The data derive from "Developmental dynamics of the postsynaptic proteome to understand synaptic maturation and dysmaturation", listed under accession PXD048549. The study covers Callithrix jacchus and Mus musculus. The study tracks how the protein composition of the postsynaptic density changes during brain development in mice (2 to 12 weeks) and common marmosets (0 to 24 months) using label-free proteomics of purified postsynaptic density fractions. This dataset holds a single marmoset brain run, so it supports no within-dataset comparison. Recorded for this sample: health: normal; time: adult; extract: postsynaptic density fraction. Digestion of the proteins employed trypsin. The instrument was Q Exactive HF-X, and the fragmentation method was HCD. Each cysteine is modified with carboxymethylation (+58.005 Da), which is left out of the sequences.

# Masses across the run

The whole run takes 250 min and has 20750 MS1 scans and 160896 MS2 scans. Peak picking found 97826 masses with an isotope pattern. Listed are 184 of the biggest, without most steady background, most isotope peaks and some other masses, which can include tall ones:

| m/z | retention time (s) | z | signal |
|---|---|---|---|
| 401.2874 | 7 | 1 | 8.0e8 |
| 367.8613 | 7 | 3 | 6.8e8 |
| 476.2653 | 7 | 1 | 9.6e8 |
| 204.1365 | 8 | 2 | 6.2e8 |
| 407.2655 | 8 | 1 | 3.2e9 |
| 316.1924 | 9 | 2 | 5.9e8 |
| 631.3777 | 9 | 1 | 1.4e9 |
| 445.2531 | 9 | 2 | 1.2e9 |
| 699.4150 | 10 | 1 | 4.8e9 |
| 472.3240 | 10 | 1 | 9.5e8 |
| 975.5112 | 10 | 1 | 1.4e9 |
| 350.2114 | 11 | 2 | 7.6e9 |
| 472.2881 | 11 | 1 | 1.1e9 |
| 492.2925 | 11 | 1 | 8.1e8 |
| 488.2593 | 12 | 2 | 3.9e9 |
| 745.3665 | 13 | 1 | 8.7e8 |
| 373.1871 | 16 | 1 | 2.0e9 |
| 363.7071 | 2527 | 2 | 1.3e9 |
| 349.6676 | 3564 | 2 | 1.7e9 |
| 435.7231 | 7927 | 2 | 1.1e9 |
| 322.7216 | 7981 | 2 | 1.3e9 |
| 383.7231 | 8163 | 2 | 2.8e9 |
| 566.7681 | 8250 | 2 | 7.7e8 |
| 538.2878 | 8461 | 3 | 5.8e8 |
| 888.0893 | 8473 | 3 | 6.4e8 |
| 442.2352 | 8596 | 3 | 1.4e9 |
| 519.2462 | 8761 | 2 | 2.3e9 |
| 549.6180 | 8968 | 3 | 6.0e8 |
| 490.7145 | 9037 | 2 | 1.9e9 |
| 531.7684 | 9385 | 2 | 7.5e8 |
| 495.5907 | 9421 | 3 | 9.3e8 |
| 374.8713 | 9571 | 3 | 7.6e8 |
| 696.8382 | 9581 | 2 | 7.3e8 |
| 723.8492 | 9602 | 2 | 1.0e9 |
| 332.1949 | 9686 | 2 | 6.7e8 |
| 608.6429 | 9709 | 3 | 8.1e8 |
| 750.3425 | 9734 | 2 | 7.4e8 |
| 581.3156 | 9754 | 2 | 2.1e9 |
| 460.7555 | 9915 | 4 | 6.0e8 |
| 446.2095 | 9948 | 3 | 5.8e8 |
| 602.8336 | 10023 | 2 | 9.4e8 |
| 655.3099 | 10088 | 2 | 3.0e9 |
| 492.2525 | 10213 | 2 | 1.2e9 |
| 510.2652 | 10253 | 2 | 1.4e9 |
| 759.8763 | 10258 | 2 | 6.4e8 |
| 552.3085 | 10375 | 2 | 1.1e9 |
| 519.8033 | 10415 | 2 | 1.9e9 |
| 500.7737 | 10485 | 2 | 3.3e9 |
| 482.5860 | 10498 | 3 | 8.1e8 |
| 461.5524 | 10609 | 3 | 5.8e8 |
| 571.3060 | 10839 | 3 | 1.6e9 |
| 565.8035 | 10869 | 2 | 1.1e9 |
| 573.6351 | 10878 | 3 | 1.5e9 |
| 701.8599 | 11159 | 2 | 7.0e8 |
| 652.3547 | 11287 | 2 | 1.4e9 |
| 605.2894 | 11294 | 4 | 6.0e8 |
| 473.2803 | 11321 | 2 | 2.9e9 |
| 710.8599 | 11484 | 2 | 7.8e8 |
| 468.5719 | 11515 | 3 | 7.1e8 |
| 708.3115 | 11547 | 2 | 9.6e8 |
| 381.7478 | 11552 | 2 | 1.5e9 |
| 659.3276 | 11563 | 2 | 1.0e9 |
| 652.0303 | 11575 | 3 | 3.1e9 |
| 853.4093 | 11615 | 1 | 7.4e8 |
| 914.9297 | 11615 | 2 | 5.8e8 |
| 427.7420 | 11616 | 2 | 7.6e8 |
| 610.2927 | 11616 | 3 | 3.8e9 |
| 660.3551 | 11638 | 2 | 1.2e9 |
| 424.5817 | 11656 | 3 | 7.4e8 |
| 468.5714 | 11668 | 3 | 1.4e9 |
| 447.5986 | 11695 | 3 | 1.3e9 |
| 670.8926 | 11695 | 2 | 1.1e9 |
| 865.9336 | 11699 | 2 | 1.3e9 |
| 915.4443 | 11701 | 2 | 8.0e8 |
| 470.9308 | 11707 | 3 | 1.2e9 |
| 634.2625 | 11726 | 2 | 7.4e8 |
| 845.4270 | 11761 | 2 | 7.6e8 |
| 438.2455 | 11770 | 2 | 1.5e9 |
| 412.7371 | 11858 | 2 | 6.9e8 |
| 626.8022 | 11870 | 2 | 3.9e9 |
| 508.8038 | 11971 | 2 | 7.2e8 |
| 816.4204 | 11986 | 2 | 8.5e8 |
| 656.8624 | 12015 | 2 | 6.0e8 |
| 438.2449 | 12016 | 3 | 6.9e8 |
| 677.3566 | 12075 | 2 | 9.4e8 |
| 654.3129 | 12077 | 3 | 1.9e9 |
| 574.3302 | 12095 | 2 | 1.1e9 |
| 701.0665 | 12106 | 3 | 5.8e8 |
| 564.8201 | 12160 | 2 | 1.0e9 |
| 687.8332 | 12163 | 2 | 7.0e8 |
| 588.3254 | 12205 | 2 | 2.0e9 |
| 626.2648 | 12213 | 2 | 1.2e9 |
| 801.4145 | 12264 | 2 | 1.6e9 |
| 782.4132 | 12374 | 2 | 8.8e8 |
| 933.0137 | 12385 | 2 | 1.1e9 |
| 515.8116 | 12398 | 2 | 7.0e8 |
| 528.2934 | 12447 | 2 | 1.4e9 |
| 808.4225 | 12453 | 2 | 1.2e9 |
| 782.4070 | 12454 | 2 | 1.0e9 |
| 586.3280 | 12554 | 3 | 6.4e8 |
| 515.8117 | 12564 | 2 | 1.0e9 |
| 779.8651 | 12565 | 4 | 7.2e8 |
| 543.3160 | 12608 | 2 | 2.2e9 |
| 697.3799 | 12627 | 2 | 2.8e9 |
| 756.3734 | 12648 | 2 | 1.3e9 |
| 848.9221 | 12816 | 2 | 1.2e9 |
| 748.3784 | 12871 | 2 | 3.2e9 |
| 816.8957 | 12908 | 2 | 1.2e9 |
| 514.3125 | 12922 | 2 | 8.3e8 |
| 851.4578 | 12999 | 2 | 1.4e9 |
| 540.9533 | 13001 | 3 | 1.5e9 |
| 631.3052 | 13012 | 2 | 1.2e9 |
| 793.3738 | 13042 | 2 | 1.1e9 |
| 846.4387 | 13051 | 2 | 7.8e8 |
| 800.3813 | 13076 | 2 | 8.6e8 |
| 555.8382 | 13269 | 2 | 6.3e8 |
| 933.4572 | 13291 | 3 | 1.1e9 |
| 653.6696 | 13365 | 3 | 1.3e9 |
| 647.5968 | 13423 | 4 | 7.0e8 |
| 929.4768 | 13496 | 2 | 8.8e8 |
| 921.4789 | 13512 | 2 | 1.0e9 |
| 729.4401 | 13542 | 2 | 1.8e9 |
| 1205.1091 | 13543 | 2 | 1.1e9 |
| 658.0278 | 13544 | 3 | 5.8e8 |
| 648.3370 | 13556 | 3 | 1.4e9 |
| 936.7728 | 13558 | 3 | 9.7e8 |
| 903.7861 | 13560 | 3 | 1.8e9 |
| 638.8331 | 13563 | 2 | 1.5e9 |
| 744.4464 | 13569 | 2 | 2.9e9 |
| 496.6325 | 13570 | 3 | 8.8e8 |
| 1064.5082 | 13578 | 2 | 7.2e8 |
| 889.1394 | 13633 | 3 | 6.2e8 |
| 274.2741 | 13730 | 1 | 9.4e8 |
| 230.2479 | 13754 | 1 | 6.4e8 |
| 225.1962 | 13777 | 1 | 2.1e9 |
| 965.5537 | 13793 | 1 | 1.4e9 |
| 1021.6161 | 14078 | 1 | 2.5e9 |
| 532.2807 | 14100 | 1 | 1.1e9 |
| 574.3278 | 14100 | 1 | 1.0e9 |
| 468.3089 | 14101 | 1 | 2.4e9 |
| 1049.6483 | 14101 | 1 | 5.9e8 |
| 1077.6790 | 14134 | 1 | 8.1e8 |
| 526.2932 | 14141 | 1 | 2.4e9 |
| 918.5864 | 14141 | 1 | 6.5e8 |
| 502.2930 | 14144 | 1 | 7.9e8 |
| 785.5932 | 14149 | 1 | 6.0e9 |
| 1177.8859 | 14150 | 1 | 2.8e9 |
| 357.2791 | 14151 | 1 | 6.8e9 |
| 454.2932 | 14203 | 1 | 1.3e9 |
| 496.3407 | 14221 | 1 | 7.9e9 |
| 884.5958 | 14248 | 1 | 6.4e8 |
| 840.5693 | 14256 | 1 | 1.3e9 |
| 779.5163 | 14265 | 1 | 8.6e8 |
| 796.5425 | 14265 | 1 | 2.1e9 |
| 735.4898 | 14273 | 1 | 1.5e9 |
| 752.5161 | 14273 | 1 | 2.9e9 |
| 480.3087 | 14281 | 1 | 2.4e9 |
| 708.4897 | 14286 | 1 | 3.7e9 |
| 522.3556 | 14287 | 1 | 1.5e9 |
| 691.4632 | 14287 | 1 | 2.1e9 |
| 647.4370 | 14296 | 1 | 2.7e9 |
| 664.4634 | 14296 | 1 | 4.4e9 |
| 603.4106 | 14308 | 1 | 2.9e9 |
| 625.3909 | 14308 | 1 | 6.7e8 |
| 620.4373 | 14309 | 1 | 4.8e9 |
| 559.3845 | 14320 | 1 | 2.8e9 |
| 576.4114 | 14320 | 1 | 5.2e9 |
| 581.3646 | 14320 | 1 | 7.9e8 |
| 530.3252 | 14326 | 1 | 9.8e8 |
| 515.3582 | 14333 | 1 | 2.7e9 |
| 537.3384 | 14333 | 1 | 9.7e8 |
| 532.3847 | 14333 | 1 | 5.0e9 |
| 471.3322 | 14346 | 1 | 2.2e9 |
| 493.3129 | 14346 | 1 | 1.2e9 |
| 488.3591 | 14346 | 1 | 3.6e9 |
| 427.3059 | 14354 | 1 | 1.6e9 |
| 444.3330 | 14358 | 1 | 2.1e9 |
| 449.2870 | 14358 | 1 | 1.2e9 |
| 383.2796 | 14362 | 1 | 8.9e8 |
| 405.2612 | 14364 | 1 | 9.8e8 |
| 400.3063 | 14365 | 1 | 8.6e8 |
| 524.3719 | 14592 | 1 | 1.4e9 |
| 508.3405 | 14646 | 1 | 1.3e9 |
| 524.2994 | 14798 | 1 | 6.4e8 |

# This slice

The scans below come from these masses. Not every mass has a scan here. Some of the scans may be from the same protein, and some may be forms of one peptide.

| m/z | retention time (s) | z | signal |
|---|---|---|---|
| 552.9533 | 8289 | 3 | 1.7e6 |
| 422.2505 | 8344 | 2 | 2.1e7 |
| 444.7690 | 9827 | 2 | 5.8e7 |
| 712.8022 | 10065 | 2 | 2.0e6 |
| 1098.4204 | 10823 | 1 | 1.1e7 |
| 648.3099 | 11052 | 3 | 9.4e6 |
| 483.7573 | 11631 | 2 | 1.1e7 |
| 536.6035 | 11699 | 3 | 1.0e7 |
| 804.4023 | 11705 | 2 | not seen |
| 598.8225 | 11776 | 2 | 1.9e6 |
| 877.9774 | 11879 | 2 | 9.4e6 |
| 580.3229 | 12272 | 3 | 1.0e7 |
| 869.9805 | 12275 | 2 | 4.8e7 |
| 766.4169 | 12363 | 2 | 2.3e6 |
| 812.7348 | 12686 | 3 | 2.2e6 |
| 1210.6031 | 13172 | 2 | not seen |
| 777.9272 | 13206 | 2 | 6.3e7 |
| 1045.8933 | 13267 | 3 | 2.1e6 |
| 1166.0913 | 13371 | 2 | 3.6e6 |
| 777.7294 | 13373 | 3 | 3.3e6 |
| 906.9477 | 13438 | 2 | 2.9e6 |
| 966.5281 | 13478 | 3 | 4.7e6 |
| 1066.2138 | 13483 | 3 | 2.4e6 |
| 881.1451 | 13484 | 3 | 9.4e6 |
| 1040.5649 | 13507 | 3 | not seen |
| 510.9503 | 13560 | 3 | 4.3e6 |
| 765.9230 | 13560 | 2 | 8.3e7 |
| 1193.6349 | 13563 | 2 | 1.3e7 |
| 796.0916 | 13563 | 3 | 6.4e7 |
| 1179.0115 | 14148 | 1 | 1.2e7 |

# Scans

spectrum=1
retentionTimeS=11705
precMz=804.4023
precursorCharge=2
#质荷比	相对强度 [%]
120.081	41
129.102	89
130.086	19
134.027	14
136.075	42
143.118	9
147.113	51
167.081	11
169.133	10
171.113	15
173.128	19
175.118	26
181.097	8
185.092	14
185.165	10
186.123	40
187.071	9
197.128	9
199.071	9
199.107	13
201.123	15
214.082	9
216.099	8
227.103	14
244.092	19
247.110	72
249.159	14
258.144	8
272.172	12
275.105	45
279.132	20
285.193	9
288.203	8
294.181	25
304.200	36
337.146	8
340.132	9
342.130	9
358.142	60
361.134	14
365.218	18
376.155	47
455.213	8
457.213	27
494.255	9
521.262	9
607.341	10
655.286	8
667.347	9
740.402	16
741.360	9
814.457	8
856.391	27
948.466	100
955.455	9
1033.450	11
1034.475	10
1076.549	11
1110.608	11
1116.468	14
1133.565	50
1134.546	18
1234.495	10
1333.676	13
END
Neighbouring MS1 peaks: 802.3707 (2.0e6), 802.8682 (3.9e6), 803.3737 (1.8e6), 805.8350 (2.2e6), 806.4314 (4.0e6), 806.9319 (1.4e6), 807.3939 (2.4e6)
Peptide: CITVGKPEDIEAFK, secure, 99%
Protein: Acetyltransferase component of pyruvate dehydrogenase complex (DLAT, U3CZZ0)
Fragment ions: 120.081: F immonium | 129.102: y1-H2O+ | 130.086: y1-NH3+ | 134.027: a1+ | 147.113: y1+ | 173.128: internal-TV-CO | 186.123: internal-GK | 199.107: internal-PE-CO | 201.123: internal-TV | 227.103: internal-PE | 247.110: a2+ | 258.144: internal-TVG | 275.105: b2+ | 285.193: internal-VGK | 294.181: y2+ | 342.130: internal-PED | 358.142: b3-H2O+ | 365.218: y3+ | 376.155: b3+ | 455.213: internal-PEDI | 457.213: b4-H2O+ | 494.255: y4+ | 607.341: y5+ | 655.286: internal-PEDIEA | 667.347: y12++ | 948.466: y8+ | 1076.549: y9+ | 1133.565: y10+ | 1333.676: y12+

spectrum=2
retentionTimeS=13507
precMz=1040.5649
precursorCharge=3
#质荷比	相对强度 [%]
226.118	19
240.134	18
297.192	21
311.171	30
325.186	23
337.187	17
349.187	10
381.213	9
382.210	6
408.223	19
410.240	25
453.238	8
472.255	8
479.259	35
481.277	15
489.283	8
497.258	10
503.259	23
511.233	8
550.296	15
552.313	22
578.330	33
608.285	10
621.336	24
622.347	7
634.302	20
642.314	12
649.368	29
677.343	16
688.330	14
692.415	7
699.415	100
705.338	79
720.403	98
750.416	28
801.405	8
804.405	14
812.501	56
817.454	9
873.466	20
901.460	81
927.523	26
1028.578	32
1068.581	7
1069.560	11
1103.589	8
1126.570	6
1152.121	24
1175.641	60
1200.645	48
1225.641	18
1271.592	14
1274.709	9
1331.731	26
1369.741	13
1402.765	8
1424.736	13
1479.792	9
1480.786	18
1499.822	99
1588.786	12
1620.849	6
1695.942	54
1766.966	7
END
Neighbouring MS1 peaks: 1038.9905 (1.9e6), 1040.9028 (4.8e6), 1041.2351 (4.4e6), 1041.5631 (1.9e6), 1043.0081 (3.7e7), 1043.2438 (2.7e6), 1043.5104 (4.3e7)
Peptide: AAPAPAAAVPPPGPGMAPVPAGVFTDIPISNIR, secure, 99%
Protein: Acetyltransferase component of pyruvate dehydrogenase complex (DLAT, U3CZZ0)
Fragment ions: 226.118: internal-PAG | 240.134: b3+ | 311.171: b4+ | 325.186: internal-VPAG | 337.187: internal-APAP | 349.187: internal-PPPG | 408.223: b5+ | 410.240: internal-PAAAV | 472.255: y4-NH3+ | 479.259: b6+ | 489.283: y4+ | 503.259: internal-PPPGPG | 511.233: internal-PGPGMA | 550.296: b7+ | 621.336: b8+ | 699.415: y6+ | 720.403: b9+ | 750.416: y14++ | 812.501: y7+ | 817.454: b10+ | 927.523: y8+ | 1028.578: y9+ | 1068.581: b13+ | 1103.589: y22++ | 1152.121: y23++ | 1175.641: y10+ | 1200.645: y24++ | 1274.709: y11+ | 1331.731: y12+ | 1402.765: y13+ | 1424.736: b17+ | 1480.786: y31-NH3++ | 1499.822: y14+ | 1620.849: b19+ | 1695.942: y16+ | 1766.966: y17+

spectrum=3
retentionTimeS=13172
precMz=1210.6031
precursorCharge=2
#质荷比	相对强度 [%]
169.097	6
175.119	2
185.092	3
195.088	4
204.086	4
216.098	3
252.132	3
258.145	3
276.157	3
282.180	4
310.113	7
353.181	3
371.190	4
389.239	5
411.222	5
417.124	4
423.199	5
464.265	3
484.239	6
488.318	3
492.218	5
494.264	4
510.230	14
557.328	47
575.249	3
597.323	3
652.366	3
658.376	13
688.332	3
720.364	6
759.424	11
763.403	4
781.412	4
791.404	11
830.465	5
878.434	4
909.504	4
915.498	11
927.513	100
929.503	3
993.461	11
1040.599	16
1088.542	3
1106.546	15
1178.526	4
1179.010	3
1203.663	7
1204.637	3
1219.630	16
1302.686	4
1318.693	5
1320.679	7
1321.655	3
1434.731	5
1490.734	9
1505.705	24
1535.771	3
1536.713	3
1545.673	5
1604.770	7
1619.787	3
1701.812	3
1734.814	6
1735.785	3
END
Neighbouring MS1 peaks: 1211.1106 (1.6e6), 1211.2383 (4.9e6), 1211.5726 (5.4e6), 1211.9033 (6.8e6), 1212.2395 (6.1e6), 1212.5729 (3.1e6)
Peptide: ASALACLKVPEANSSWMDTVIR, probable, 90%
Protein: Acetyltransferase component of pyruvate dehydrogenase complex (DLAT, U3CZZ0)
Fragment ions: 175.119: y1+ | 488.318: y4+ | 575.249: b6+ | 688.332: b7+ | 915.498: b9+ | 1505.705: y13+ | 1604.770: y14+
Probably mixed in: GHDLSPLASDILTNTSGSMDEGDDYLPATTPALEK [z=3] - 195.088: b2+ | 276.157: y2+ | 310.113: b3+ | 389.239: y3+ | 423.199: b4+ | 510.230: b5+ | 557.328: y5+ | 658.376: y6+ | 720.364: b7+ | 759.424: y7+ | 791.404: b8+ | 830.465: y8+ | 878.434: b9+ | 927.513: y9+ | 993.461: b10+ | 1040.599: y10+ | 1106.546: b11+ | 1203.663: y11+ | 1219.630: b12+ | 1318.693: y12+ | 1320.679: b13+ | 1490.734: y14+ | 1535.771: b15+ | 1619.787: y15+ | 1734.814: y16+

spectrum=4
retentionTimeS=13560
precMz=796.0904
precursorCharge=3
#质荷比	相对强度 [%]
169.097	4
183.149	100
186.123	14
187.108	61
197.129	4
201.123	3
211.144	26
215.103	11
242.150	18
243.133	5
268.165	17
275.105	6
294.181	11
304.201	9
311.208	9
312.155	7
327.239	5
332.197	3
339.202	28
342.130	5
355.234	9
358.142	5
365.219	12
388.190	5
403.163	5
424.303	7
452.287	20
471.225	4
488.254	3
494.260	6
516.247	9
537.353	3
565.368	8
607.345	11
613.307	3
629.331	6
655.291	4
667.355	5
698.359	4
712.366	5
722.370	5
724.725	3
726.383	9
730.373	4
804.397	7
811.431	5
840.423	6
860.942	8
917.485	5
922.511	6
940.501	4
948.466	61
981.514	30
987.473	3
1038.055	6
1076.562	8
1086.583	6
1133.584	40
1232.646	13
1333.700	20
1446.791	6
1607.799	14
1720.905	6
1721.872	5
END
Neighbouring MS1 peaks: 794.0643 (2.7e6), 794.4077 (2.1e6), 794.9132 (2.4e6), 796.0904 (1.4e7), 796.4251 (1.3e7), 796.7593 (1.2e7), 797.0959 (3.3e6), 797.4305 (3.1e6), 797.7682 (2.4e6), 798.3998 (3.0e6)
Relative to scan 1, this peptide measures about 778.46 Da heavier. The peaks in common include that scan's y3+, y4+, y5+, y8+, y9+, y10+, y12+ and y12++.
Peptide: DVPIGAIICITVGKPEDIEAFK, secure, 99%
Protein: Acetyltransferase component of pyruvate dehydrogenase complex (DLAT, U3CZZ0)
Fragment ions: 183.149: internal-PI-CO | 186.123: internal-GK | 187.108: a2+ | 197.129: internal-VP | 201.123: internal-TV | 211.144: internal-PI | 215.103: b2+ | 242.150: internal-IGA | 243.133: internal-IE | 268.165: internal-PIG | 275.105: internal-IC | 294.181: y2+ | 312.155: b3+ | 339.202: internal-PIGA | 342.130: internal-PED | 355.234: internal-IGAI | 365.219: y3+ | 388.190: internal-IIC | 452.287: internal-PIGAI | 494.260: y4+ | 565.368: internal-PIGAII | 607.345: y5+ | 655.291: internal-PEDIEA | 667.355: y12++ | 722.370: y6+ | 724.725: y20+++ | 804.397: y14++ | 860.942: y15++ | 917.485: y16++ | 948.466: y8+ | 981.514: y18++ | 1038.055: y19++ | 1076.562: y9+ | 1086.583: y20++ | 1133.584: y10+ | 1232.646: y11+ | 1333.700: y12+ | 1446.791: y13+ | 1607.799: y14+

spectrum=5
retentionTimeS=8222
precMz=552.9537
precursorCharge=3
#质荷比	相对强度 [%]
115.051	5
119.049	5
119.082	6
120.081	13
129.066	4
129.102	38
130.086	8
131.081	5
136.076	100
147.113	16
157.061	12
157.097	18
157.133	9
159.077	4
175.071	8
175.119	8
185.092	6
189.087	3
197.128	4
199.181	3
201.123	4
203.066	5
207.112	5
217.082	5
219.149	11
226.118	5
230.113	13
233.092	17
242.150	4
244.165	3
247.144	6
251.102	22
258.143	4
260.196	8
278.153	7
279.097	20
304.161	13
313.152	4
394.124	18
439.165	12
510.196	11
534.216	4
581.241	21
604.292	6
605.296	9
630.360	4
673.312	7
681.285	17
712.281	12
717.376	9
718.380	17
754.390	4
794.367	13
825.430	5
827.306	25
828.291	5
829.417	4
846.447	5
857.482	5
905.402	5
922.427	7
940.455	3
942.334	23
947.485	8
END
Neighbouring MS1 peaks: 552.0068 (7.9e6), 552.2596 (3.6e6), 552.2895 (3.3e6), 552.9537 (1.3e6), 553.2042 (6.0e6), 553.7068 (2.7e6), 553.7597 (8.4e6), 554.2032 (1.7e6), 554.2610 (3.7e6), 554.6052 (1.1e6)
Peptide: AIGASEDKLVPADNEK, uncertain, 55%
Protein: Acetyltransferase component of pyruvate dehydrogenase complex (DLAT, U3CZZ0), if the peptide is right
Fragment ions: 129.102: y1-H2O+ | 130.086: y1-NH3+ | 147.113: y1+ | 157.133: a2+ | 242.150: b3+ | 258.143: y2-H2O+ | 673.312: y6+

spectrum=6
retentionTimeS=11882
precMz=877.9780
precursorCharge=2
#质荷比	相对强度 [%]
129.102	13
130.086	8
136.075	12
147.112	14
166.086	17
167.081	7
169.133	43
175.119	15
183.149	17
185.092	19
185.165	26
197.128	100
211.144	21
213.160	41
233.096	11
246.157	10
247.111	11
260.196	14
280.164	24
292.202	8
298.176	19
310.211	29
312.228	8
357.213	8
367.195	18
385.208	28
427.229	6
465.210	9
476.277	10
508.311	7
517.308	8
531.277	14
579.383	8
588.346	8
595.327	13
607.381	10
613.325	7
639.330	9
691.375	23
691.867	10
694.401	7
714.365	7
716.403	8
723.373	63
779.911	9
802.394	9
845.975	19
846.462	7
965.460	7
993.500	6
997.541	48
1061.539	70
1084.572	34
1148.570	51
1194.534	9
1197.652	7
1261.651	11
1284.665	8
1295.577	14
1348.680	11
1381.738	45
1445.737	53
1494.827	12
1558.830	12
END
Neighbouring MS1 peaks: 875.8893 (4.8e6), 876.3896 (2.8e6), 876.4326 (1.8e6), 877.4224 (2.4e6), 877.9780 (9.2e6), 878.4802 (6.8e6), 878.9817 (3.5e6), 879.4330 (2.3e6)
Peptide: VPLPSLSPTM[Oxidation]QAGTIAR, secure, 99%
Protein: Acetyltransferase component of pyruvate dehydrogenase complex (DLAT, U3CZZ0)
Fragment ions: 167.081: internal-PS-H2O | 169.133: a2+ | 175.119: y1+ | 183.149: internal-PL-CO | 185.092: internal-PS | 197.128: b2+ | 211.144: internal-PL | 246.157: y2+ | 280.164: internal-LPS-H2O | 292.202: b3-H2O+ | 298.176: internal-LPS | 310.211: b3+ | 385.208: internal-PSLS | 508.311: internal-PLPSL | 517.308: y5+ | 531.277: y10++ | 579.383: a6+ | 588.346: y6+ | 607.381: b6+ | 691.375: y14-CH4SO++ | 714.365: y14-H2O++ | 716.403: y7+ | 723.373: y14++ | 779.911: y15++ | 845.975: prec-CH4SO++ | 997.541: y10-CH4SO+ | 1061.539: y10+ | 1084.572: y11-CH4SO+ | 1148.570: y11+ | 1197.652: y12-CH4SO+ | 1261.651: y12+ | 1348.680: y13+ | 1381.738: y14-CH4SO+ | 1445.737: y14+ | 1494.827: y15-CH4SO+ | 1558.830: y15+

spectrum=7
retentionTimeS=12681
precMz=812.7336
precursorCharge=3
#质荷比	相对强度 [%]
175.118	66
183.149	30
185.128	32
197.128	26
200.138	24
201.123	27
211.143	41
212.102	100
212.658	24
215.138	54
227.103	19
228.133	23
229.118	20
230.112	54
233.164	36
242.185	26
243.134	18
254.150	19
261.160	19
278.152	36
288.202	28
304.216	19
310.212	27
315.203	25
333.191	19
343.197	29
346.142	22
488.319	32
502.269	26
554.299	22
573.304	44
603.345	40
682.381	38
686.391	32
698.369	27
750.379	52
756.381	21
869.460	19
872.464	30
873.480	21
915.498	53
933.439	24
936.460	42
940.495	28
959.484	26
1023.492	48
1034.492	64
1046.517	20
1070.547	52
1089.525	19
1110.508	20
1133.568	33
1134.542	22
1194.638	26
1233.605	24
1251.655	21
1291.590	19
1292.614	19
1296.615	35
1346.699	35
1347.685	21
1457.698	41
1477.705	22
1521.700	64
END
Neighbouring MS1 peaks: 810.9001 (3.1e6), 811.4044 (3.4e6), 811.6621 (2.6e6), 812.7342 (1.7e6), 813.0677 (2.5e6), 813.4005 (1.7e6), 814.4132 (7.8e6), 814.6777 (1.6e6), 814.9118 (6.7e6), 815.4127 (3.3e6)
Relative to scan 3, this peptide measures about 15.99 Da heavier. Shared peaks include scan 3's b9+, y1+ and y4+. Moved by the same mass: that scan's y13+ to 1521.700.
Peptide: ASALACLKVPEANSSWM[Oxidation]DTVIR, secure, 99%
Protein: Acetyltransferase component of pyruvate dehydrogenase complex (DLAT, U3CZZ0)
Fragment ions: 175.118: y1+ | 212.102: b3-H2O+ | 230.112: b3+ | 288.202: y2+ | 315.203: a4+ | 343.197: b4+ | 346.142: internal-LAC | 488.319: y4+ | 502.269: internal-CLKV | 603.345: y5+ | 750.379: y6+ | 872.464: y7-CH4SO+ | 915.498: b9+ | 936.460: y7+ | 1023.492: y8+ | 1457.698: y13-CH4SO+ | 1521.700: y13+

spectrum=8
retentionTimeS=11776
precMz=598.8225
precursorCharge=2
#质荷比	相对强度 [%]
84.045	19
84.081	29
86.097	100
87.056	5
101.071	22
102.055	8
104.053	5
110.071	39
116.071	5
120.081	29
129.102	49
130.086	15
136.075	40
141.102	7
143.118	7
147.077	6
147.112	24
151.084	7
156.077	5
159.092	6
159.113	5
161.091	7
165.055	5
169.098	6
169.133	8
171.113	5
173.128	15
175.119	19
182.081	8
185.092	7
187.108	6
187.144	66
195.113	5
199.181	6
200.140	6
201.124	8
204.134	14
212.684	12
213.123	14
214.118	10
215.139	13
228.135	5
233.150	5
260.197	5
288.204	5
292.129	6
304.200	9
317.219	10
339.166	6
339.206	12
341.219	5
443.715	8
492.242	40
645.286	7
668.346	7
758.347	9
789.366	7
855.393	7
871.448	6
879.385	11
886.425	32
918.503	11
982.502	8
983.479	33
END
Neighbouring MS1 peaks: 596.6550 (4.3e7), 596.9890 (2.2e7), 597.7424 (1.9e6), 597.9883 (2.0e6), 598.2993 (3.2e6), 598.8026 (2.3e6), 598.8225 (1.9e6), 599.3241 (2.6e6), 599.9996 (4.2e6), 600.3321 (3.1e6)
Peptide: TISNLGM[Oxidation]FGIK, favoured, 70%
Protein: Acetyltransferase component of pyruvate dehydrogenase complex (DLAT, U3CZZ0), if the peptide is right
Fragment ions: 84.081: K-NH3 immonium | 86.097: L/I immonium | 87.056: N immonium | 104.053: M immonium | 120.081: F immonium | 129.102: y1-H2O+ | 130.086: y1-NH3+ | 147.112: y1+ | 187.144: a2+ | 215.139: b2+ | 260.197: y2+ | 317.219: y3+ | 668.346: y6+ | 918.503: y9-CH4SO+ | 982.502: y9+

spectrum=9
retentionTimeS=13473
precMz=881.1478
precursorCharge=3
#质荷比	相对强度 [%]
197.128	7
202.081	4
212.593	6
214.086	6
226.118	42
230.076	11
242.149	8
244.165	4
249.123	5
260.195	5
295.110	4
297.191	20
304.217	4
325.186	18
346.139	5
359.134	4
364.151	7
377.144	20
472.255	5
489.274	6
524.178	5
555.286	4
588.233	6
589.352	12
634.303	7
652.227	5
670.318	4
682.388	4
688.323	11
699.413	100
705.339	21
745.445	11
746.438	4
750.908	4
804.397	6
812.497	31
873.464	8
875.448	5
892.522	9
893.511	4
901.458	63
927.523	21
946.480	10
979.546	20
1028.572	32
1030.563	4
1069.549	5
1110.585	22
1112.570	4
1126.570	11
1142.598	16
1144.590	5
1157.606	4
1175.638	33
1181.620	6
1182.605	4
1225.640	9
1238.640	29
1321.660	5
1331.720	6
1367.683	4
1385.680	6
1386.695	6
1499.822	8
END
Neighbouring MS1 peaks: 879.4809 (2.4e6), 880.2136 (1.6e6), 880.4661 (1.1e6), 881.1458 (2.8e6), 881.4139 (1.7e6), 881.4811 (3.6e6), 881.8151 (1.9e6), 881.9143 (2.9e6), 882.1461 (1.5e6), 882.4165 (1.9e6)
Relative to scan 2, this peptide measures about 478.25 Da lighter. Recurring here: scan 2's y4+, y6+, y7+, y8+, y9+, y10+, y12+ and y14+. Moved by the same mass: scan 2's b9+ to 242.149 (b3+ here), b17+ to 946.480 (b11+ here), b19+ to 1142.598 (b13+ here).
Peptide: AAVPPPGPGMAPVPAGVFTDIPISNIR, probable, 90%
Protein: Acetyltransferase component of pyruvate dehydrogenase complex (DLAT, U3CZZ0)
Fragment ions: 226.118: internal-PAG | 242.149: b3+ | 325.186: internal-VPAG | 346.139: internal-FTD-H2O | 364.151: internal-FTD | 472.255: y4-NH3+ | 489.274: y4+ | 682.388: y6-NH3+ | 699.413: y6+ | 812.497: y7+ | 875.448: b10+ | 927.523: y8+ | 946.480: b11+ | 1028.572: y9+ | 1142.598: b13+ | 1175.638: y10+ | 1331.720: y12+ | 1499.822: y14+

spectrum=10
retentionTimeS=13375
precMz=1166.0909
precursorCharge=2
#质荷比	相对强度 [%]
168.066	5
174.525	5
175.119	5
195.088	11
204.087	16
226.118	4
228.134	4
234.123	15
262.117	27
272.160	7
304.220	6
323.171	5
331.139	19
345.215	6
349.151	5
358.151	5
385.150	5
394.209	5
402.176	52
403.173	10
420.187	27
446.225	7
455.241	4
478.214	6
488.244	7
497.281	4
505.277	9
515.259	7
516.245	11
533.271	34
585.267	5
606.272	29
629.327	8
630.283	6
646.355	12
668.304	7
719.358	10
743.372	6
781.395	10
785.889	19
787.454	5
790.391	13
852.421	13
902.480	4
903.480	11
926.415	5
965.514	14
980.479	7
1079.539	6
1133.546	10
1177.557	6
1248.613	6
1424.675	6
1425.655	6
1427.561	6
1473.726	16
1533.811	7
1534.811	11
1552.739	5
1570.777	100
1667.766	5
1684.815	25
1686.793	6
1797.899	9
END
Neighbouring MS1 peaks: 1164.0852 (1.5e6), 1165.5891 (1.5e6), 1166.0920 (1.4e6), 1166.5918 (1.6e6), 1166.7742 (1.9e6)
Peptide: NFSAIINPPQACILAIGASEDK with an M+1 precursor, secure, 99%
Protein: Acetyltransferase component of pyruvate dehydrogenase complex (DLAT, U3CZZ0)
Fragment ions: 226.118: internal-PQ | 228.134: internal-IN | 234.123: a2+ | 262.117: b2+ | 272.160: internal-SAI | 323.171: internal-PPQ | 331.139: b3-H2O+ | 349.151: b3+ | 394.209: internal-PPQA | 402.176: b4-H2O+ | 420.187: b4+ | 478.214: y4+ | 505.277: a5+ | 515.259: b5-H2O+ | 516.245: b5-NH3+ | 533.271: b5+ | 606.272: y6+ | 629.327: b6-NH3+ | 646.355: b6+ | 668.304: internal-PPQACI | 719.358: y7+ | 743.372: b7-NH3+ | 785.889: y15++ | 790.391: y8+ | 903.480: y9+ | 1248.613: y12+ | 1473.726: y14+ | 1570.777: y15+ | 1684.815: y16+ | 1797.899: y17+

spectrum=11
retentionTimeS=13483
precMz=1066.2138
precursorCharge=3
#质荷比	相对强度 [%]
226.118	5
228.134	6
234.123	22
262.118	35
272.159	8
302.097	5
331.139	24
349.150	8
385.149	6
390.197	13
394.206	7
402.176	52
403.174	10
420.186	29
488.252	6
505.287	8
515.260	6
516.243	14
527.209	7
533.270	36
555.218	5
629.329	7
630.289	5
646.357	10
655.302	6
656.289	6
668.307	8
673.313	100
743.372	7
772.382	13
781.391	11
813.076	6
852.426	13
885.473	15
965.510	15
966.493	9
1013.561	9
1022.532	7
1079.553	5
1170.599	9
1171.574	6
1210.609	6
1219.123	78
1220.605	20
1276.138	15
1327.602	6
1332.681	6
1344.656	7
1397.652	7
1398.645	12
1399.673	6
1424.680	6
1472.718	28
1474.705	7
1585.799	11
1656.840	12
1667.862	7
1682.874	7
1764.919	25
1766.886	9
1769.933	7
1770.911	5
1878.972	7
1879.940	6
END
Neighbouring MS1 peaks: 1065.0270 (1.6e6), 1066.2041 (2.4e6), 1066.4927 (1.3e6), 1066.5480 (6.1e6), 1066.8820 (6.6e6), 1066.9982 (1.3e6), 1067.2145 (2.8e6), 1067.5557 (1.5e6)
Peptide: NFSAIINPPQACILAIGASEDKLVPADNEK, secure, 99%
Protein: Acetyltransferase component of pyruvate dehydrogenase complex (DLAT, U3CZZ0)
Fragment ions: 226.118: internal-PQ | 228.134: internal-IN | 234.123: a2+ | 262.118: b2+ | 272.159: internal-SAI | 331.139: b3-H2O+ | 349.150: b3+ | 390.197: y3+ | 394.206: internal-PPQA | 402.176: b4-H2O+ | 420.186: b4+ | 515.260: b5-H2O+ | 516.243: b5-NH3+ | 527.209: internal-PADNE | 533.270: b5+ | 555.218: internal-PPQAC | 646.357: b6+ | 655.302: y6-H2O+ | 656.289: y6-NH3+ | 668.307: internal-PPQACI | 673.313: y6+ | 743.372: b7-NH3+ | 772.382: y7+ | 885.473: y8+ | 1013.561: y9+ | 1170.599: y22++ | 1210.609: y23-NH3++ | 1219.123: y23++ | 1276.138: y24++ | 1332.681: y25++ | 1344.656: y12+ | 1472.718: y14+ | 1585.799: y15+ | 1656.840: y16+ | 1769.933: y17+

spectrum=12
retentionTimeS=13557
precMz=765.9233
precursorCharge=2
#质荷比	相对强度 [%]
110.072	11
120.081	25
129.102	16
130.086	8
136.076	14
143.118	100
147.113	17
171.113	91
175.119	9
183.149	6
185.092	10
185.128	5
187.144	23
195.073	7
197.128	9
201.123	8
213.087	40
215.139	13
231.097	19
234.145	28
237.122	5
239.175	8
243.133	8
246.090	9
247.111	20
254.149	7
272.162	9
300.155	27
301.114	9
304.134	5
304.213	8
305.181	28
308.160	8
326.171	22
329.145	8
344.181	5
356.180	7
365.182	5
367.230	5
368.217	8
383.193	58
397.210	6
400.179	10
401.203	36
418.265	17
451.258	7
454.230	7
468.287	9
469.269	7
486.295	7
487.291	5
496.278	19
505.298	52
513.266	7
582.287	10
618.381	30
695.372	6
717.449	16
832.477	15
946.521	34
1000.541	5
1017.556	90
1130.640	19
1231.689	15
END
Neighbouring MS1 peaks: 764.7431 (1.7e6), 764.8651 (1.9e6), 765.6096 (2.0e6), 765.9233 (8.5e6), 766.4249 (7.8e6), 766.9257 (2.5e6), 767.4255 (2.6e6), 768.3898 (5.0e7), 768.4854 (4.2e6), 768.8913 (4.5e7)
Peptide: GLETIANDVISLASK, secure, 99%
Protein: Acetyltransferase component of pyruvate dehydrogenase complex (DLAT, U3CZZ0)
Fragment ions: 129.102: y1-H2O+ | 130.086: y1-NH3+ | 143.118: a2+ | 147.113: y1+ | 171.113: b2+ | 185.128: internal-IA | 187.144: internal-TI-CO | 197.128: internal-TI-H2O | 201.123: internal-IS | 213.087: internal-ET-H2O | 215.139: internal-TI | 231.097: internal-ET | 234.145: y2+ | 243.133: internal-LE | 272.162: a3+ | 300.155: b3+ | 301.114: internal-AND | 305.181: y3+ | 326.171: internal-LET-H2O | 329.145: internal-NDV | 344.181: internal-LET | 383.193: b4-H2O+ | 400.179: internal-ANDV | 401.203: b4+ | 418.265: y4+ | 487.291: y5-H2O+ | 496.278: b5-H2O+ | 505.298: y5+ | 618.381: y6+ | 717.449: y7+ | 832.477: y8+ | 946.521: y9+ | 1017.556: y10+ | 1130.640: y11+ | 1231.689: y12+

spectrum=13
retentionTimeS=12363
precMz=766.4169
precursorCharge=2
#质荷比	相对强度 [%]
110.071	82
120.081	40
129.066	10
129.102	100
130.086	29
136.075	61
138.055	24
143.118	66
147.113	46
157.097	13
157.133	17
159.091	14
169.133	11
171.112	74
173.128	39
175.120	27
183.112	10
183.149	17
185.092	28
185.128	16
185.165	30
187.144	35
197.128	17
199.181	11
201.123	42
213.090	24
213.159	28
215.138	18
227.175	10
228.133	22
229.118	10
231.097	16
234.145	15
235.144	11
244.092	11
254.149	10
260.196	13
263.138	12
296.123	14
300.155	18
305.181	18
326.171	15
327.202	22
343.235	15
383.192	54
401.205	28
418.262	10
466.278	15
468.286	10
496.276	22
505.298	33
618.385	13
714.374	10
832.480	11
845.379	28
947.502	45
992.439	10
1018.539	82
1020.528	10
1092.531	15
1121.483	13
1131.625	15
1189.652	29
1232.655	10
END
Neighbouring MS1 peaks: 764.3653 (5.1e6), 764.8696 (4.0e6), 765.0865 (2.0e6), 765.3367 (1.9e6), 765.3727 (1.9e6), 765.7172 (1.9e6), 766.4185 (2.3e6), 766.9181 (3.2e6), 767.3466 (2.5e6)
Relative to scan 12, the neutral mass is about 0.99 Da heavier. Shared peaks include scan 12's b4+, y1+, y2+, y3+, y4+, y5+, y6+ and y8+. Shifted by that mass: that scan's y9+ to 947.502, y10+ to 1018.539, y11+ to 1131.625.
Peptide: GLETIAN[Deamidated]DVISLASK, secure, 99%
Protein: Acetyltransferase component of pyruvate dehydrogenase complex (DLAT, U3CZZ0)
Fragment ions: 129.102: y1-H2O+ | 130.086: y1-NH3+ | 143.118: a2+ | 147.113: y1+ | 171.112: b2+ | 234.145: y2+ | 300.155: b3+ | 305.181: y3+ | 383.192: b4-H2O+ | 401.205: b4+ | 418.262: y4+ | 496.276: b5-H2O+ | 505.298: y5+ | 618.385: y6+ | 832.480: y8+ | 947.502: y9+ | 1018.539: y10+ | 1131.625: y11+

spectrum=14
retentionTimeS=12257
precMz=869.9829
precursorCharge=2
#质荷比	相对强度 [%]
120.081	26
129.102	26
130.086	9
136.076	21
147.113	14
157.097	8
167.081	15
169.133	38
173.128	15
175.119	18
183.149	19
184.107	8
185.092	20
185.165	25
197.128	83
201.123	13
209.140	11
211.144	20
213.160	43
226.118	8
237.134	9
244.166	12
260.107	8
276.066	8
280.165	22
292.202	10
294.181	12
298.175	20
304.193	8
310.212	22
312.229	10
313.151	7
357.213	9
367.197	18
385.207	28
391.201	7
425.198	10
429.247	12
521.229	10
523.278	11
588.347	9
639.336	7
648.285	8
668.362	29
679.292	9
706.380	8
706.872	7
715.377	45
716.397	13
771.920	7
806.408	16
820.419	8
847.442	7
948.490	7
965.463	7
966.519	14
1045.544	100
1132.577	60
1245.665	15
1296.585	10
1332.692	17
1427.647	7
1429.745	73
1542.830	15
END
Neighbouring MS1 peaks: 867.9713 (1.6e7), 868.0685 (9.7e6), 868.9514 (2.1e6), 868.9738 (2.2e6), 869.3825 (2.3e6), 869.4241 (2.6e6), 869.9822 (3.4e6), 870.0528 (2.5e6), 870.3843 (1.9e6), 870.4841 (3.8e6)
Compared with scan 6, this peptide measures about 15.99 Da lighter. Recurring here: that scan's b2+, b3+, y1+ and y6+. Shifted by that mass, divided by the ion's charge: that scan's y10+ to 1045.544, y10++ to 523.278, y11+ to 1132.577, y12+ to 1245.665, y13+ to 1332.692.
Peptide: VPLPSLSPTMQAGTIAR, secure, 99%
Protein: Acetyltransferase component of pyruvate dehydrogenase complex (DLAT, U3CZZ0)
Fragment ions: 157.097: internal-PS-CO | 167.081: internal-PS-H2O | 169.133: a2+ | 173.128: internal-SL-CO | 175.119: y1+ | 183.149: internal-PL-CO | 185.092: internal-PS | 197.128: b2+ | 201.123: internal-SL | 211.144: internal-PL | 260.107: internal-MQ | 280.165: internal-LPS-H2O | 292.202: b3-H2O+ | 298.175: internal-LPS | 310.212: b3+ | 385.207: internal-PSLS | 523.278: y10++ | 588.347: y6+ | 715.377: y14++ | 771.920: y15++ | 847.442: y8+ | 948.490: y9+ | 1045.544: y10+ | 1132.577: y11+ | 1245.665: y12+ | 1332.692: y13+ | 1429.745: y14+ | 1542.830: y15+

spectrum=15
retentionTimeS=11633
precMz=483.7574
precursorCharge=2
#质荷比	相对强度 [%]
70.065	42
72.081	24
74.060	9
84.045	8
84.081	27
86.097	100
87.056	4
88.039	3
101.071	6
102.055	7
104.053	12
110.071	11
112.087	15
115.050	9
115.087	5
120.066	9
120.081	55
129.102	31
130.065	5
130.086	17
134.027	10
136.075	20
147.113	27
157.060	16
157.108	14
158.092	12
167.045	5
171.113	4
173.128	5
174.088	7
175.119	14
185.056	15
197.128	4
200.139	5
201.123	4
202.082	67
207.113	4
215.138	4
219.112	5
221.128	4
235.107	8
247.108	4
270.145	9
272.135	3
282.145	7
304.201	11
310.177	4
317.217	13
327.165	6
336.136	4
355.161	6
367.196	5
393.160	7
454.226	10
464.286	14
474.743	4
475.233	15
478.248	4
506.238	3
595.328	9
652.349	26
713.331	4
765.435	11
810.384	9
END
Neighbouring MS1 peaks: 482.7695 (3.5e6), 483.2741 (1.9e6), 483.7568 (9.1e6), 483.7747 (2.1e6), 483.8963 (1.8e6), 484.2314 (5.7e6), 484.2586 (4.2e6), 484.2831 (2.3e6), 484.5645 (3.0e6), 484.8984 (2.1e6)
Peptide: SNLGMFGIK, secure, 99%
Protein: Acetyltransferase component of pyruvate dehydrogenase complex (DLAT, U3CZZ0)
Fragment ions: 84.081: K-NH3 immonium | 86.097: L/I immonium | 87.056: N immonium | 104.053: M immonium | 120.081: F immonium | 129.102: y1-H2O+ | 130.086: y1-NH3+ | 147.113: y1+ | 171.113: internal-LG | 174.088: a2+ | 185.056: b2-NH3+ | 202.082: b2+ | 317.217: y3+ | 336.136: internal-GMF | 355.161: b4-NH3+ | 393.160: internal-GMFG | 464.286: y4+ | 595.328: y5+ | 652.349: y6+ | 765.435: y7+

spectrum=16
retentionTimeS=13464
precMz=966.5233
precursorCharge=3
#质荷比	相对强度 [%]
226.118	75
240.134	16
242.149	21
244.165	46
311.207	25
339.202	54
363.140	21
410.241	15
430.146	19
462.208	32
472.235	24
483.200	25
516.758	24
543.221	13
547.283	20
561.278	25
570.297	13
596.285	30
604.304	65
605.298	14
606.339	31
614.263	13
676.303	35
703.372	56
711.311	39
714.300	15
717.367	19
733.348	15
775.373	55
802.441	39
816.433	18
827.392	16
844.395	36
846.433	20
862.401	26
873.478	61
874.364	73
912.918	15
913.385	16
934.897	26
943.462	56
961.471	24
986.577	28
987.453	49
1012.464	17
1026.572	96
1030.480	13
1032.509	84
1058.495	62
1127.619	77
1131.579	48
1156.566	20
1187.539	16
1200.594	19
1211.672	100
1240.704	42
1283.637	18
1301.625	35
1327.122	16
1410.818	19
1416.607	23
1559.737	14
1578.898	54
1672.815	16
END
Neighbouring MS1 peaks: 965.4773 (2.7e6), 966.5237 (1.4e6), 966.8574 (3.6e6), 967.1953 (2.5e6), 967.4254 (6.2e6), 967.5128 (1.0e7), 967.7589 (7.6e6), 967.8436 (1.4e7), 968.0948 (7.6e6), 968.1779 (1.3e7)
Peptide: [Gln->pyro-Glu]-QNHVVDVSVAVSTPAGLITPIVFNAHTK, secure, 99%
Protein: Acetyltransferase component of pyruvate dehydrogenase complex (DLAT, U3CZZ0)
Fragment ions: 226.118: internal-PAG | 242.149: internal-AGL | 339.202: internal-PAGL | 363.140: b3+ | 462.208: b4+ | 472.235: b9-H2O++ | 516.758: b10++ | 561.278: b5+ | 570.297: y5+ | 676.303: b6+ | 717.367: y6+ | 775.373: b7+ | 816.433: y7+ | 844.395: b8-H2O+ | 862.401: b8+ | 943.462: b9-H2O+ | 961.471: b9+ | 1026.572: y9+ | 1032.509: b10+ | 1127.619: y10+ | 1131.579: b11+ | 1200.594: b12-H2O+ | 1240.704: y11+ | 1410.818: y13+ | 1578.898: y15+

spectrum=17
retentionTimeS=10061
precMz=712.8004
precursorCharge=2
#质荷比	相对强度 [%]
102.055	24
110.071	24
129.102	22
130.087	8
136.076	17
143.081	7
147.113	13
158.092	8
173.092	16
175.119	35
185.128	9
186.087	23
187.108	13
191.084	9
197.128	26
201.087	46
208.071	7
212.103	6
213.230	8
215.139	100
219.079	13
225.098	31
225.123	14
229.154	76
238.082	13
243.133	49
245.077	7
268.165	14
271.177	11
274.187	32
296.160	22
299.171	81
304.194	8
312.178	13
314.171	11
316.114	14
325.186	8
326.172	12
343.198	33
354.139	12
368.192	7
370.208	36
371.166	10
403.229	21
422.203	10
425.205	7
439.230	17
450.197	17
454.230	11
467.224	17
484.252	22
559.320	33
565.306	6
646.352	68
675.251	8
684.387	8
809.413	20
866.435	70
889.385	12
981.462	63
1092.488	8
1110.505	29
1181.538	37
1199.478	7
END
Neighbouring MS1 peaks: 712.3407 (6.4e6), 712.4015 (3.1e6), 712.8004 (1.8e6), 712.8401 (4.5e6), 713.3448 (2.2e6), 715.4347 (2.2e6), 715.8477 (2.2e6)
Peptide: SMMSVTLSCDHR, uncertain, 45%
Protein: Acetyltransferase component of pyruvate dehydrogenase complex (DLAT, U3CZZ0), if the peptide is right
Fragment ions: 110.071: H immonium | 158.092: y1-NH3+ | 175.119: y1+ | 191.084: a2+ | 219.079: b2+ | 312.178: y2+ | 675.251: y5+ | 889.385: y7+

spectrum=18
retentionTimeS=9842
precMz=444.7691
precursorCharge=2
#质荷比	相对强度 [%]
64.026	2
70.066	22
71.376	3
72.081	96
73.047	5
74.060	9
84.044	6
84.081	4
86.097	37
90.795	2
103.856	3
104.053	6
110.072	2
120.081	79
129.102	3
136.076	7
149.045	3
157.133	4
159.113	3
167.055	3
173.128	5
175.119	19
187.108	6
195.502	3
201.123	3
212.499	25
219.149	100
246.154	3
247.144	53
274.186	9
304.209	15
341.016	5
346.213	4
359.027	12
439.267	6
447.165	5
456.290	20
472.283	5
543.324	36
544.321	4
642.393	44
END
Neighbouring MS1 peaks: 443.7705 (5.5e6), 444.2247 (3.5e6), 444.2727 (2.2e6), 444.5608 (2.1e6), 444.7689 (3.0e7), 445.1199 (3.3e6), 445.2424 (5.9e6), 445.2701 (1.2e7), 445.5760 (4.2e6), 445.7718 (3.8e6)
Peptide: VFVSPLAR, secure, 98%
Protein: Acetyltransferase component of pyruvate dehydrogenase complex (DLAT, U3CZZ0)
Fragment ions: 70.066: P immonium | 72.081: V immonium | 86.097: L/I immonium | 120.081: F immonium | 159.113: internal-VS-CO | 175.119: y1+ | 187.108: internal-VS | 219.149: a2+ | 246.154: y2+ | 247.144: b2+ | 346.213: b3+ | 439.267: y4-NH3+ | 456.290: y4+ | 543.324: y5+ | 642.393: y6+

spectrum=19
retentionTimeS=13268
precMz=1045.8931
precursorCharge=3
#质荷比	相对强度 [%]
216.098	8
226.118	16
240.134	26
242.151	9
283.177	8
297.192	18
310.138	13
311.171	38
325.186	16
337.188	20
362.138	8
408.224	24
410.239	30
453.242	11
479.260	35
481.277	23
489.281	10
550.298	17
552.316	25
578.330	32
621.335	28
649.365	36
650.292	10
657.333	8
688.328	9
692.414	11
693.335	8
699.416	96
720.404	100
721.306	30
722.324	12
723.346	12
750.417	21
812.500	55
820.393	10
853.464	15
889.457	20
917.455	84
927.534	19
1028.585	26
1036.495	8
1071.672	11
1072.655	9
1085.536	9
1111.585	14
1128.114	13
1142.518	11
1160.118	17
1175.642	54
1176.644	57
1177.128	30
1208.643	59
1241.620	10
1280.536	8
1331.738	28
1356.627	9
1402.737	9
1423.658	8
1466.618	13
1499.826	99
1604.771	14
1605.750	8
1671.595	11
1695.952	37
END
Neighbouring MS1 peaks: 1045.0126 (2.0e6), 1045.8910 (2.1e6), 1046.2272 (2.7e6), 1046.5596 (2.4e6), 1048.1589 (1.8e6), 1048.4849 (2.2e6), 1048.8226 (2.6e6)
Relative to scan 2, the neutral mass is about 15.98 Da heavier. The peaks in common include that scan's y7+, y8+, y9+, y10+, y12+, y14+, y14++ and y16+. Shifted by that mass, divided by the ion's charge: that scan's y22++ to 1111.585, y23++ to 1160.118, y24++ to 1208.643.
Peptide: AAPAPAAAVPPPGPGM[Oxidation]APVPAGVFTDIPISNIR, secure, 98%
Protein: Acetyltransferase component of pyruvate dehydrogenase complex (DLAT, U3CZZ0)
Fragment ions: 226.118: internal-PAG | 240.134: b3+ | 242.151: internal-AAV | 283.177: a4+ | 311.171: b4+ | 325.186: internal-VPAG | 337.188: internal-APAP | 408.224: b5+ | 410.239: internal-PAAAV | 479.260: b6+ | 489.281: y4+ | 550.298: b7+ | 621.335: b8+ | 692.414: a9+ | 699.416: y6+ | 720.404: b9+ | 750.417: y14++ | 812.500: y7+ | 927.534: y8+ | 1028.585: y9+ | 1111.585: y22++ | 1128.114: y23-CH4SO++ | 1160.118: y23++ | 1175.642: y10+ | 1176.644: y24-CH4SO++ | 1208.643: y24++ | 1331.738: y12+ | 1499.826: y14+ | 1695.952: y16+

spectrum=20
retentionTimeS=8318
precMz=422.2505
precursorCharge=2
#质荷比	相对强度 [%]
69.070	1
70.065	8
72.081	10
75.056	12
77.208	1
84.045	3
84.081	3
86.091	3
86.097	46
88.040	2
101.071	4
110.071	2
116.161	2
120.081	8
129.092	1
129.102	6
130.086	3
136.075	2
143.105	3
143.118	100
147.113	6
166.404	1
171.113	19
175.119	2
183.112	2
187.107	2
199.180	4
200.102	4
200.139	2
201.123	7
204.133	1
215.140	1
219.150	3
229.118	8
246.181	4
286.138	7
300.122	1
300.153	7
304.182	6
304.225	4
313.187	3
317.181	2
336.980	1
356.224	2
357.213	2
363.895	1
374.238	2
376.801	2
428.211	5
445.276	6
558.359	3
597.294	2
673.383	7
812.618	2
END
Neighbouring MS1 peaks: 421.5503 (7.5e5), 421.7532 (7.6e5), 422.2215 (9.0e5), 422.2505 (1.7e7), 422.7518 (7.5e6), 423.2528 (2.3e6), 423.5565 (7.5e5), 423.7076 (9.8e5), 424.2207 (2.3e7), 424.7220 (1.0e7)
Peptide: GIDLAQVK, secure, 99%
Protein: Acetyltransferase component of pyruvate dehydrogenase complex (DLAT, U3CZZ0)
Fragment ions: 72.081: V immonium | 84.045: Q-NH3 immonium | 84.081: K-NH3 immonium | 86.097: L/I immonium | 88.040: D immonium | 101.071: Q immonium | 129.102: y1-H2O+ | 130.086: y1-NH3+ | 143.118: a2+ | 147.113: y1+ | 171.113: b2+ | 200.102: internal-AQ | 201.123: internal-ID-CO | 229.118: internal-ID | 246.181: y2+ | 286.138: b3+ | 300.153: internal-DLA | 313.187: internal-LAQ | 357.213: y3-NH3+ | 374.238: y3+ | 428.211: internal-DLAQ | 445.276: y4+ | 558.359: y5+ | 673.383: y6+

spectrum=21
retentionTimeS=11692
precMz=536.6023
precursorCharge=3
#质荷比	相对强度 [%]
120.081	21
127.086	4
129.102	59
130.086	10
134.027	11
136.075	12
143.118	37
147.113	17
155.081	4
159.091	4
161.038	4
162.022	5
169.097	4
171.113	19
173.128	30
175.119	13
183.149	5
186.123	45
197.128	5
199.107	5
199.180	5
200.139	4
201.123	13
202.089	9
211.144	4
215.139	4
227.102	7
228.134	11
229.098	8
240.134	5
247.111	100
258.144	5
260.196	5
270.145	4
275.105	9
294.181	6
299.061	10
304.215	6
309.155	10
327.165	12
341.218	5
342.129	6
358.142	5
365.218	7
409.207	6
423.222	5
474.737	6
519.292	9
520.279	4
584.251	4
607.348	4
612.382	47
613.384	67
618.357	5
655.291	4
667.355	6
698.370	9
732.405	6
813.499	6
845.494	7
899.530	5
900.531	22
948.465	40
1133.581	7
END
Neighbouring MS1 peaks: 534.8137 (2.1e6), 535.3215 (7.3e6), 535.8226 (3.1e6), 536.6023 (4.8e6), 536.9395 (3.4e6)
The same neutral mass as scan 1, in a different charge state and at about the same time. Recurring here: that scan's b2+, y1+, y2+, y3+, y5+, y8+, y10+ and y12++.
Peptide: CITVGKPEDIEAFK, secure, 99%
Protein: Acetyltransferase component of pyruvate dehydrogenase complex (DLAT, U3CZZ0)
Fragment ions: 120.081: F immonium | 129.102: y1-H2O+ | 130.086: y1-NH3+ | 134.027: a1+ | 147.113: y1+ | 240.134: internal-TVG-H2O | 247.111: a2+ | 258.144: internal-TVG | 275.105: b2+ | 294.181: y2+ | 342.129: internal-PED | 358.142: b3-H2O+ | 365.218: y3+ | 474.737: y8++ | 607.348: y5+ | 655.291: internal-PEDIEA | 667.355: y12++ | 948.465: y8+ | 1133.581: y10+

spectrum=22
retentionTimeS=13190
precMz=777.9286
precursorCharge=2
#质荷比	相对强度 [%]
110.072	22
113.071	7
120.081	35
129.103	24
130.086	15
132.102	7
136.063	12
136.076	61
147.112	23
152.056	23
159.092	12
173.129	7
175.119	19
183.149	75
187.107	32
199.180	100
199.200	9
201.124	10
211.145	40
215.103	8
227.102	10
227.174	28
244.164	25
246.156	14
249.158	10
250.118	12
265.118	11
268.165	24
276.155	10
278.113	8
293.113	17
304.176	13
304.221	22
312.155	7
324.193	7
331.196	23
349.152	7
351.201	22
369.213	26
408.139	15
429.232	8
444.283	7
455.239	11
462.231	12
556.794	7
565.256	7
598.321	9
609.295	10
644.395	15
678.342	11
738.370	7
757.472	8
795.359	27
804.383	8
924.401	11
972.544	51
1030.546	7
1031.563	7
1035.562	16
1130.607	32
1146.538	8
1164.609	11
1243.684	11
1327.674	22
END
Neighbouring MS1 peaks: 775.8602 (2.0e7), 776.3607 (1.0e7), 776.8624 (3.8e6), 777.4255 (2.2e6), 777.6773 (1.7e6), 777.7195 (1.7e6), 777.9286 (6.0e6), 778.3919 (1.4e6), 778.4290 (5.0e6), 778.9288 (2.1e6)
Peptide: DVPLGTPLCIIVEK, probable, 90%; alternatively IIYEDYISILSPK with an M+1 precursor, outside chance, 5%
More than one sequence is compatible with the scan.
Protein: Acetyltransferase component of pyruvate dehydrogenase complex (DLAT, U3CZZ0)
Fragment ions (first sequence): 129.103: y1-H2O+ | 130.086: y1-NH3+ | 147.112: y1+ | 187.107: a2+ | 215.103: b2+ | 276.155: y2+ | 312.155: b3+ | 556.794: y10-H2O++ | 972.544: y8+ | 1130.607: y10+ | 1243.684: y11+
Probably mixed in: AFVHWYVGEGMEEGEFSEAR [z=3] - 175.119: y1+ | 246.156: y2+ | 455.239: b4+ | 462.231: y4+ | 609.295: y5+ | 795.359: y7+ | 804.383: b6+ | 924.401: y8+ | 1146.538: b10+

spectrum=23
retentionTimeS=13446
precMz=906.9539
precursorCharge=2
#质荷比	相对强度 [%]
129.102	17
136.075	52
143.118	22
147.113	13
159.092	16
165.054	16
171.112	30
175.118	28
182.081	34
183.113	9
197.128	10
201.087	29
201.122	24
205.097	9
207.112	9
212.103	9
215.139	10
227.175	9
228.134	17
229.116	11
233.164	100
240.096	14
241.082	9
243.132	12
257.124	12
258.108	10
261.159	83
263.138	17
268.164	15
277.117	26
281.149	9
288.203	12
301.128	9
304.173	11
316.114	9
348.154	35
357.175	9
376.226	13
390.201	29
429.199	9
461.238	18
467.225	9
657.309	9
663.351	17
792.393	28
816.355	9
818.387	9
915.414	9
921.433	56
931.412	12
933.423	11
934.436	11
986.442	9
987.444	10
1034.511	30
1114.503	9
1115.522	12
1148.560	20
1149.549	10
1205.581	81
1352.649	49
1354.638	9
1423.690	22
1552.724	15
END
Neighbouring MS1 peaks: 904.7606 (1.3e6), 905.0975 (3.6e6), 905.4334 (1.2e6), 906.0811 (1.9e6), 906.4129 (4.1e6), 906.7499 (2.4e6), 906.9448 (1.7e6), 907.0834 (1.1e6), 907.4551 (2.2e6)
Peptide: LFEAFGNIEECTILR, probable, 90%
Protein: CUGBP Elav-like family member 4 (Celf4, Q7TSY6, Mus musculus)
Fragment ions: 175.118: y1+ | 197.128: internal-TI-H2O | 201.087: internal-EA | 205.097: internal-FG | 215.139: internal-TI | 227.175: internal-IL | 228.134: internal-NI | 233.164: a2+ | 243.132: internal-IE | 261.159: b2+ | 277.117: internal-FE | 288.203: y2+ | 348.154: internal-FEA | 357.175: internal-NIE | 390.201: b3+ | 461.238: b4+ | 663.351: y5+ | 792.393: y6+ | 921.433: y7+ | 1034.511: y8+ | 1148.560: y9+ | 1205.581: y10+ | 1352.649: y11+ | 1423.690: y12+ | 1552.724: y13+

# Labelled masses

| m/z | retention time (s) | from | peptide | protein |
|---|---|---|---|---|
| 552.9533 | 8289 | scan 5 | AIGASEDKLVPADNEK (uncertain) | DLAT, if the peptide is right |
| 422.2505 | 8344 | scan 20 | GIDLAQVK | DLAT |
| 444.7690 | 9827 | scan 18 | VFVSPLAR | DLAT |
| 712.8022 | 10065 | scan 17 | SMMSVTLSCDHR (only a guess) | DLAT, if the peptide is right |
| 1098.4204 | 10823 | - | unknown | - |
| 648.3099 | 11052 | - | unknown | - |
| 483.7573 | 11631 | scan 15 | SNLGMFGIK | DLAT |
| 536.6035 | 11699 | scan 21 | CITVGKPEDIEAFK | DLAT |
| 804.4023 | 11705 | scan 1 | CITVGKPEDIEAFK | DLAT |
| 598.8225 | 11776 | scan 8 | TISNLGM[Oxidation]FGIK (uncertain) | DLAT, if the peptide is right |
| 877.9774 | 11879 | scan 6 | VPLPSLSPTM[Oxidation]QAGTIAR | DLAT |
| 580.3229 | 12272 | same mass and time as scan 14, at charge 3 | VPLPSLSPTMQAGTIAR | DLAT |
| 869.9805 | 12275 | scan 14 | VPLPSLSPTMQAGTIAR | DLAT |
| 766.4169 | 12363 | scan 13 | GLETIAN[Deamidated]DVISLASK | DLAT |
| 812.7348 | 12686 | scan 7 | ASALACLKVPEANSSWM[Oxidation]DTVIR | DLAT |
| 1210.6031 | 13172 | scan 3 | ASALACLKVPEANSSWMDTVIR | DLAT |
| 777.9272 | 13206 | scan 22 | DVPLGTPLCIIVEK | DLAT |
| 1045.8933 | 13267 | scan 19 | AAPAPAAAVPPPGPGM[Oxidation]APVPAGVFTDIPISNIR | DLAT |
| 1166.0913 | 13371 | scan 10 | NFSAIINPPQACILAIGASEDK with an M+1 precursor | DLAT |
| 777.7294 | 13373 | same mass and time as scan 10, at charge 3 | NFSAIINPPQACILAIGASEDK with an M+1 precursor | DLAT |
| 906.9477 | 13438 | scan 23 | LFEAFGNIEECTILR | Celf4 |
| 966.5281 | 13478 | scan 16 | [Gln->pyro-Glu]-QNHVVDVSVAVSTPAGLITPIVFNAHTK | DLAT |
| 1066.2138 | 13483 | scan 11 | NFSAIINPPQACILAIGASEDKLVPADNEK | DLAT |
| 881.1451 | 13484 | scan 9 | AAVPPPGPGMAPVPAGVFTDIPISNIR | DLAT |
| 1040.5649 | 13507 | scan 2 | AAPAPAAAVPPPGPGMAPVPAGVFTDIPISNIR | DLAT |
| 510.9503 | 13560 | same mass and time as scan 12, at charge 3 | GLETIANDVISLASK | DLAT |
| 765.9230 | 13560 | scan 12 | GLETIANDVISLASK | DLAT |
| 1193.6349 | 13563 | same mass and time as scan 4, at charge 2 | DVPIGAIICITVGKPEDIEAFK | DLAT |
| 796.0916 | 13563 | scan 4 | DVPIGAIICITVGKPEDIEAFK | DLAT |
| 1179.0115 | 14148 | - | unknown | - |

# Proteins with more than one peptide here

- Scans 1, 2, 3, 4, 6, 7, 9, 10, 11, 12, 13, 14, 15, 16, 18, 19, 20, 21 and 22: 14 peptides of Acetyltransferase component of pyruvate dehydrogenase complex (DLAT, U3CZZ0). These scans cover residues 94-110, 156-177, 283-296, 355-362, 369-376, 397-429, 483-547 and 566-604 of its 647 residues. Scans 5, 8 and 17 may belong here too.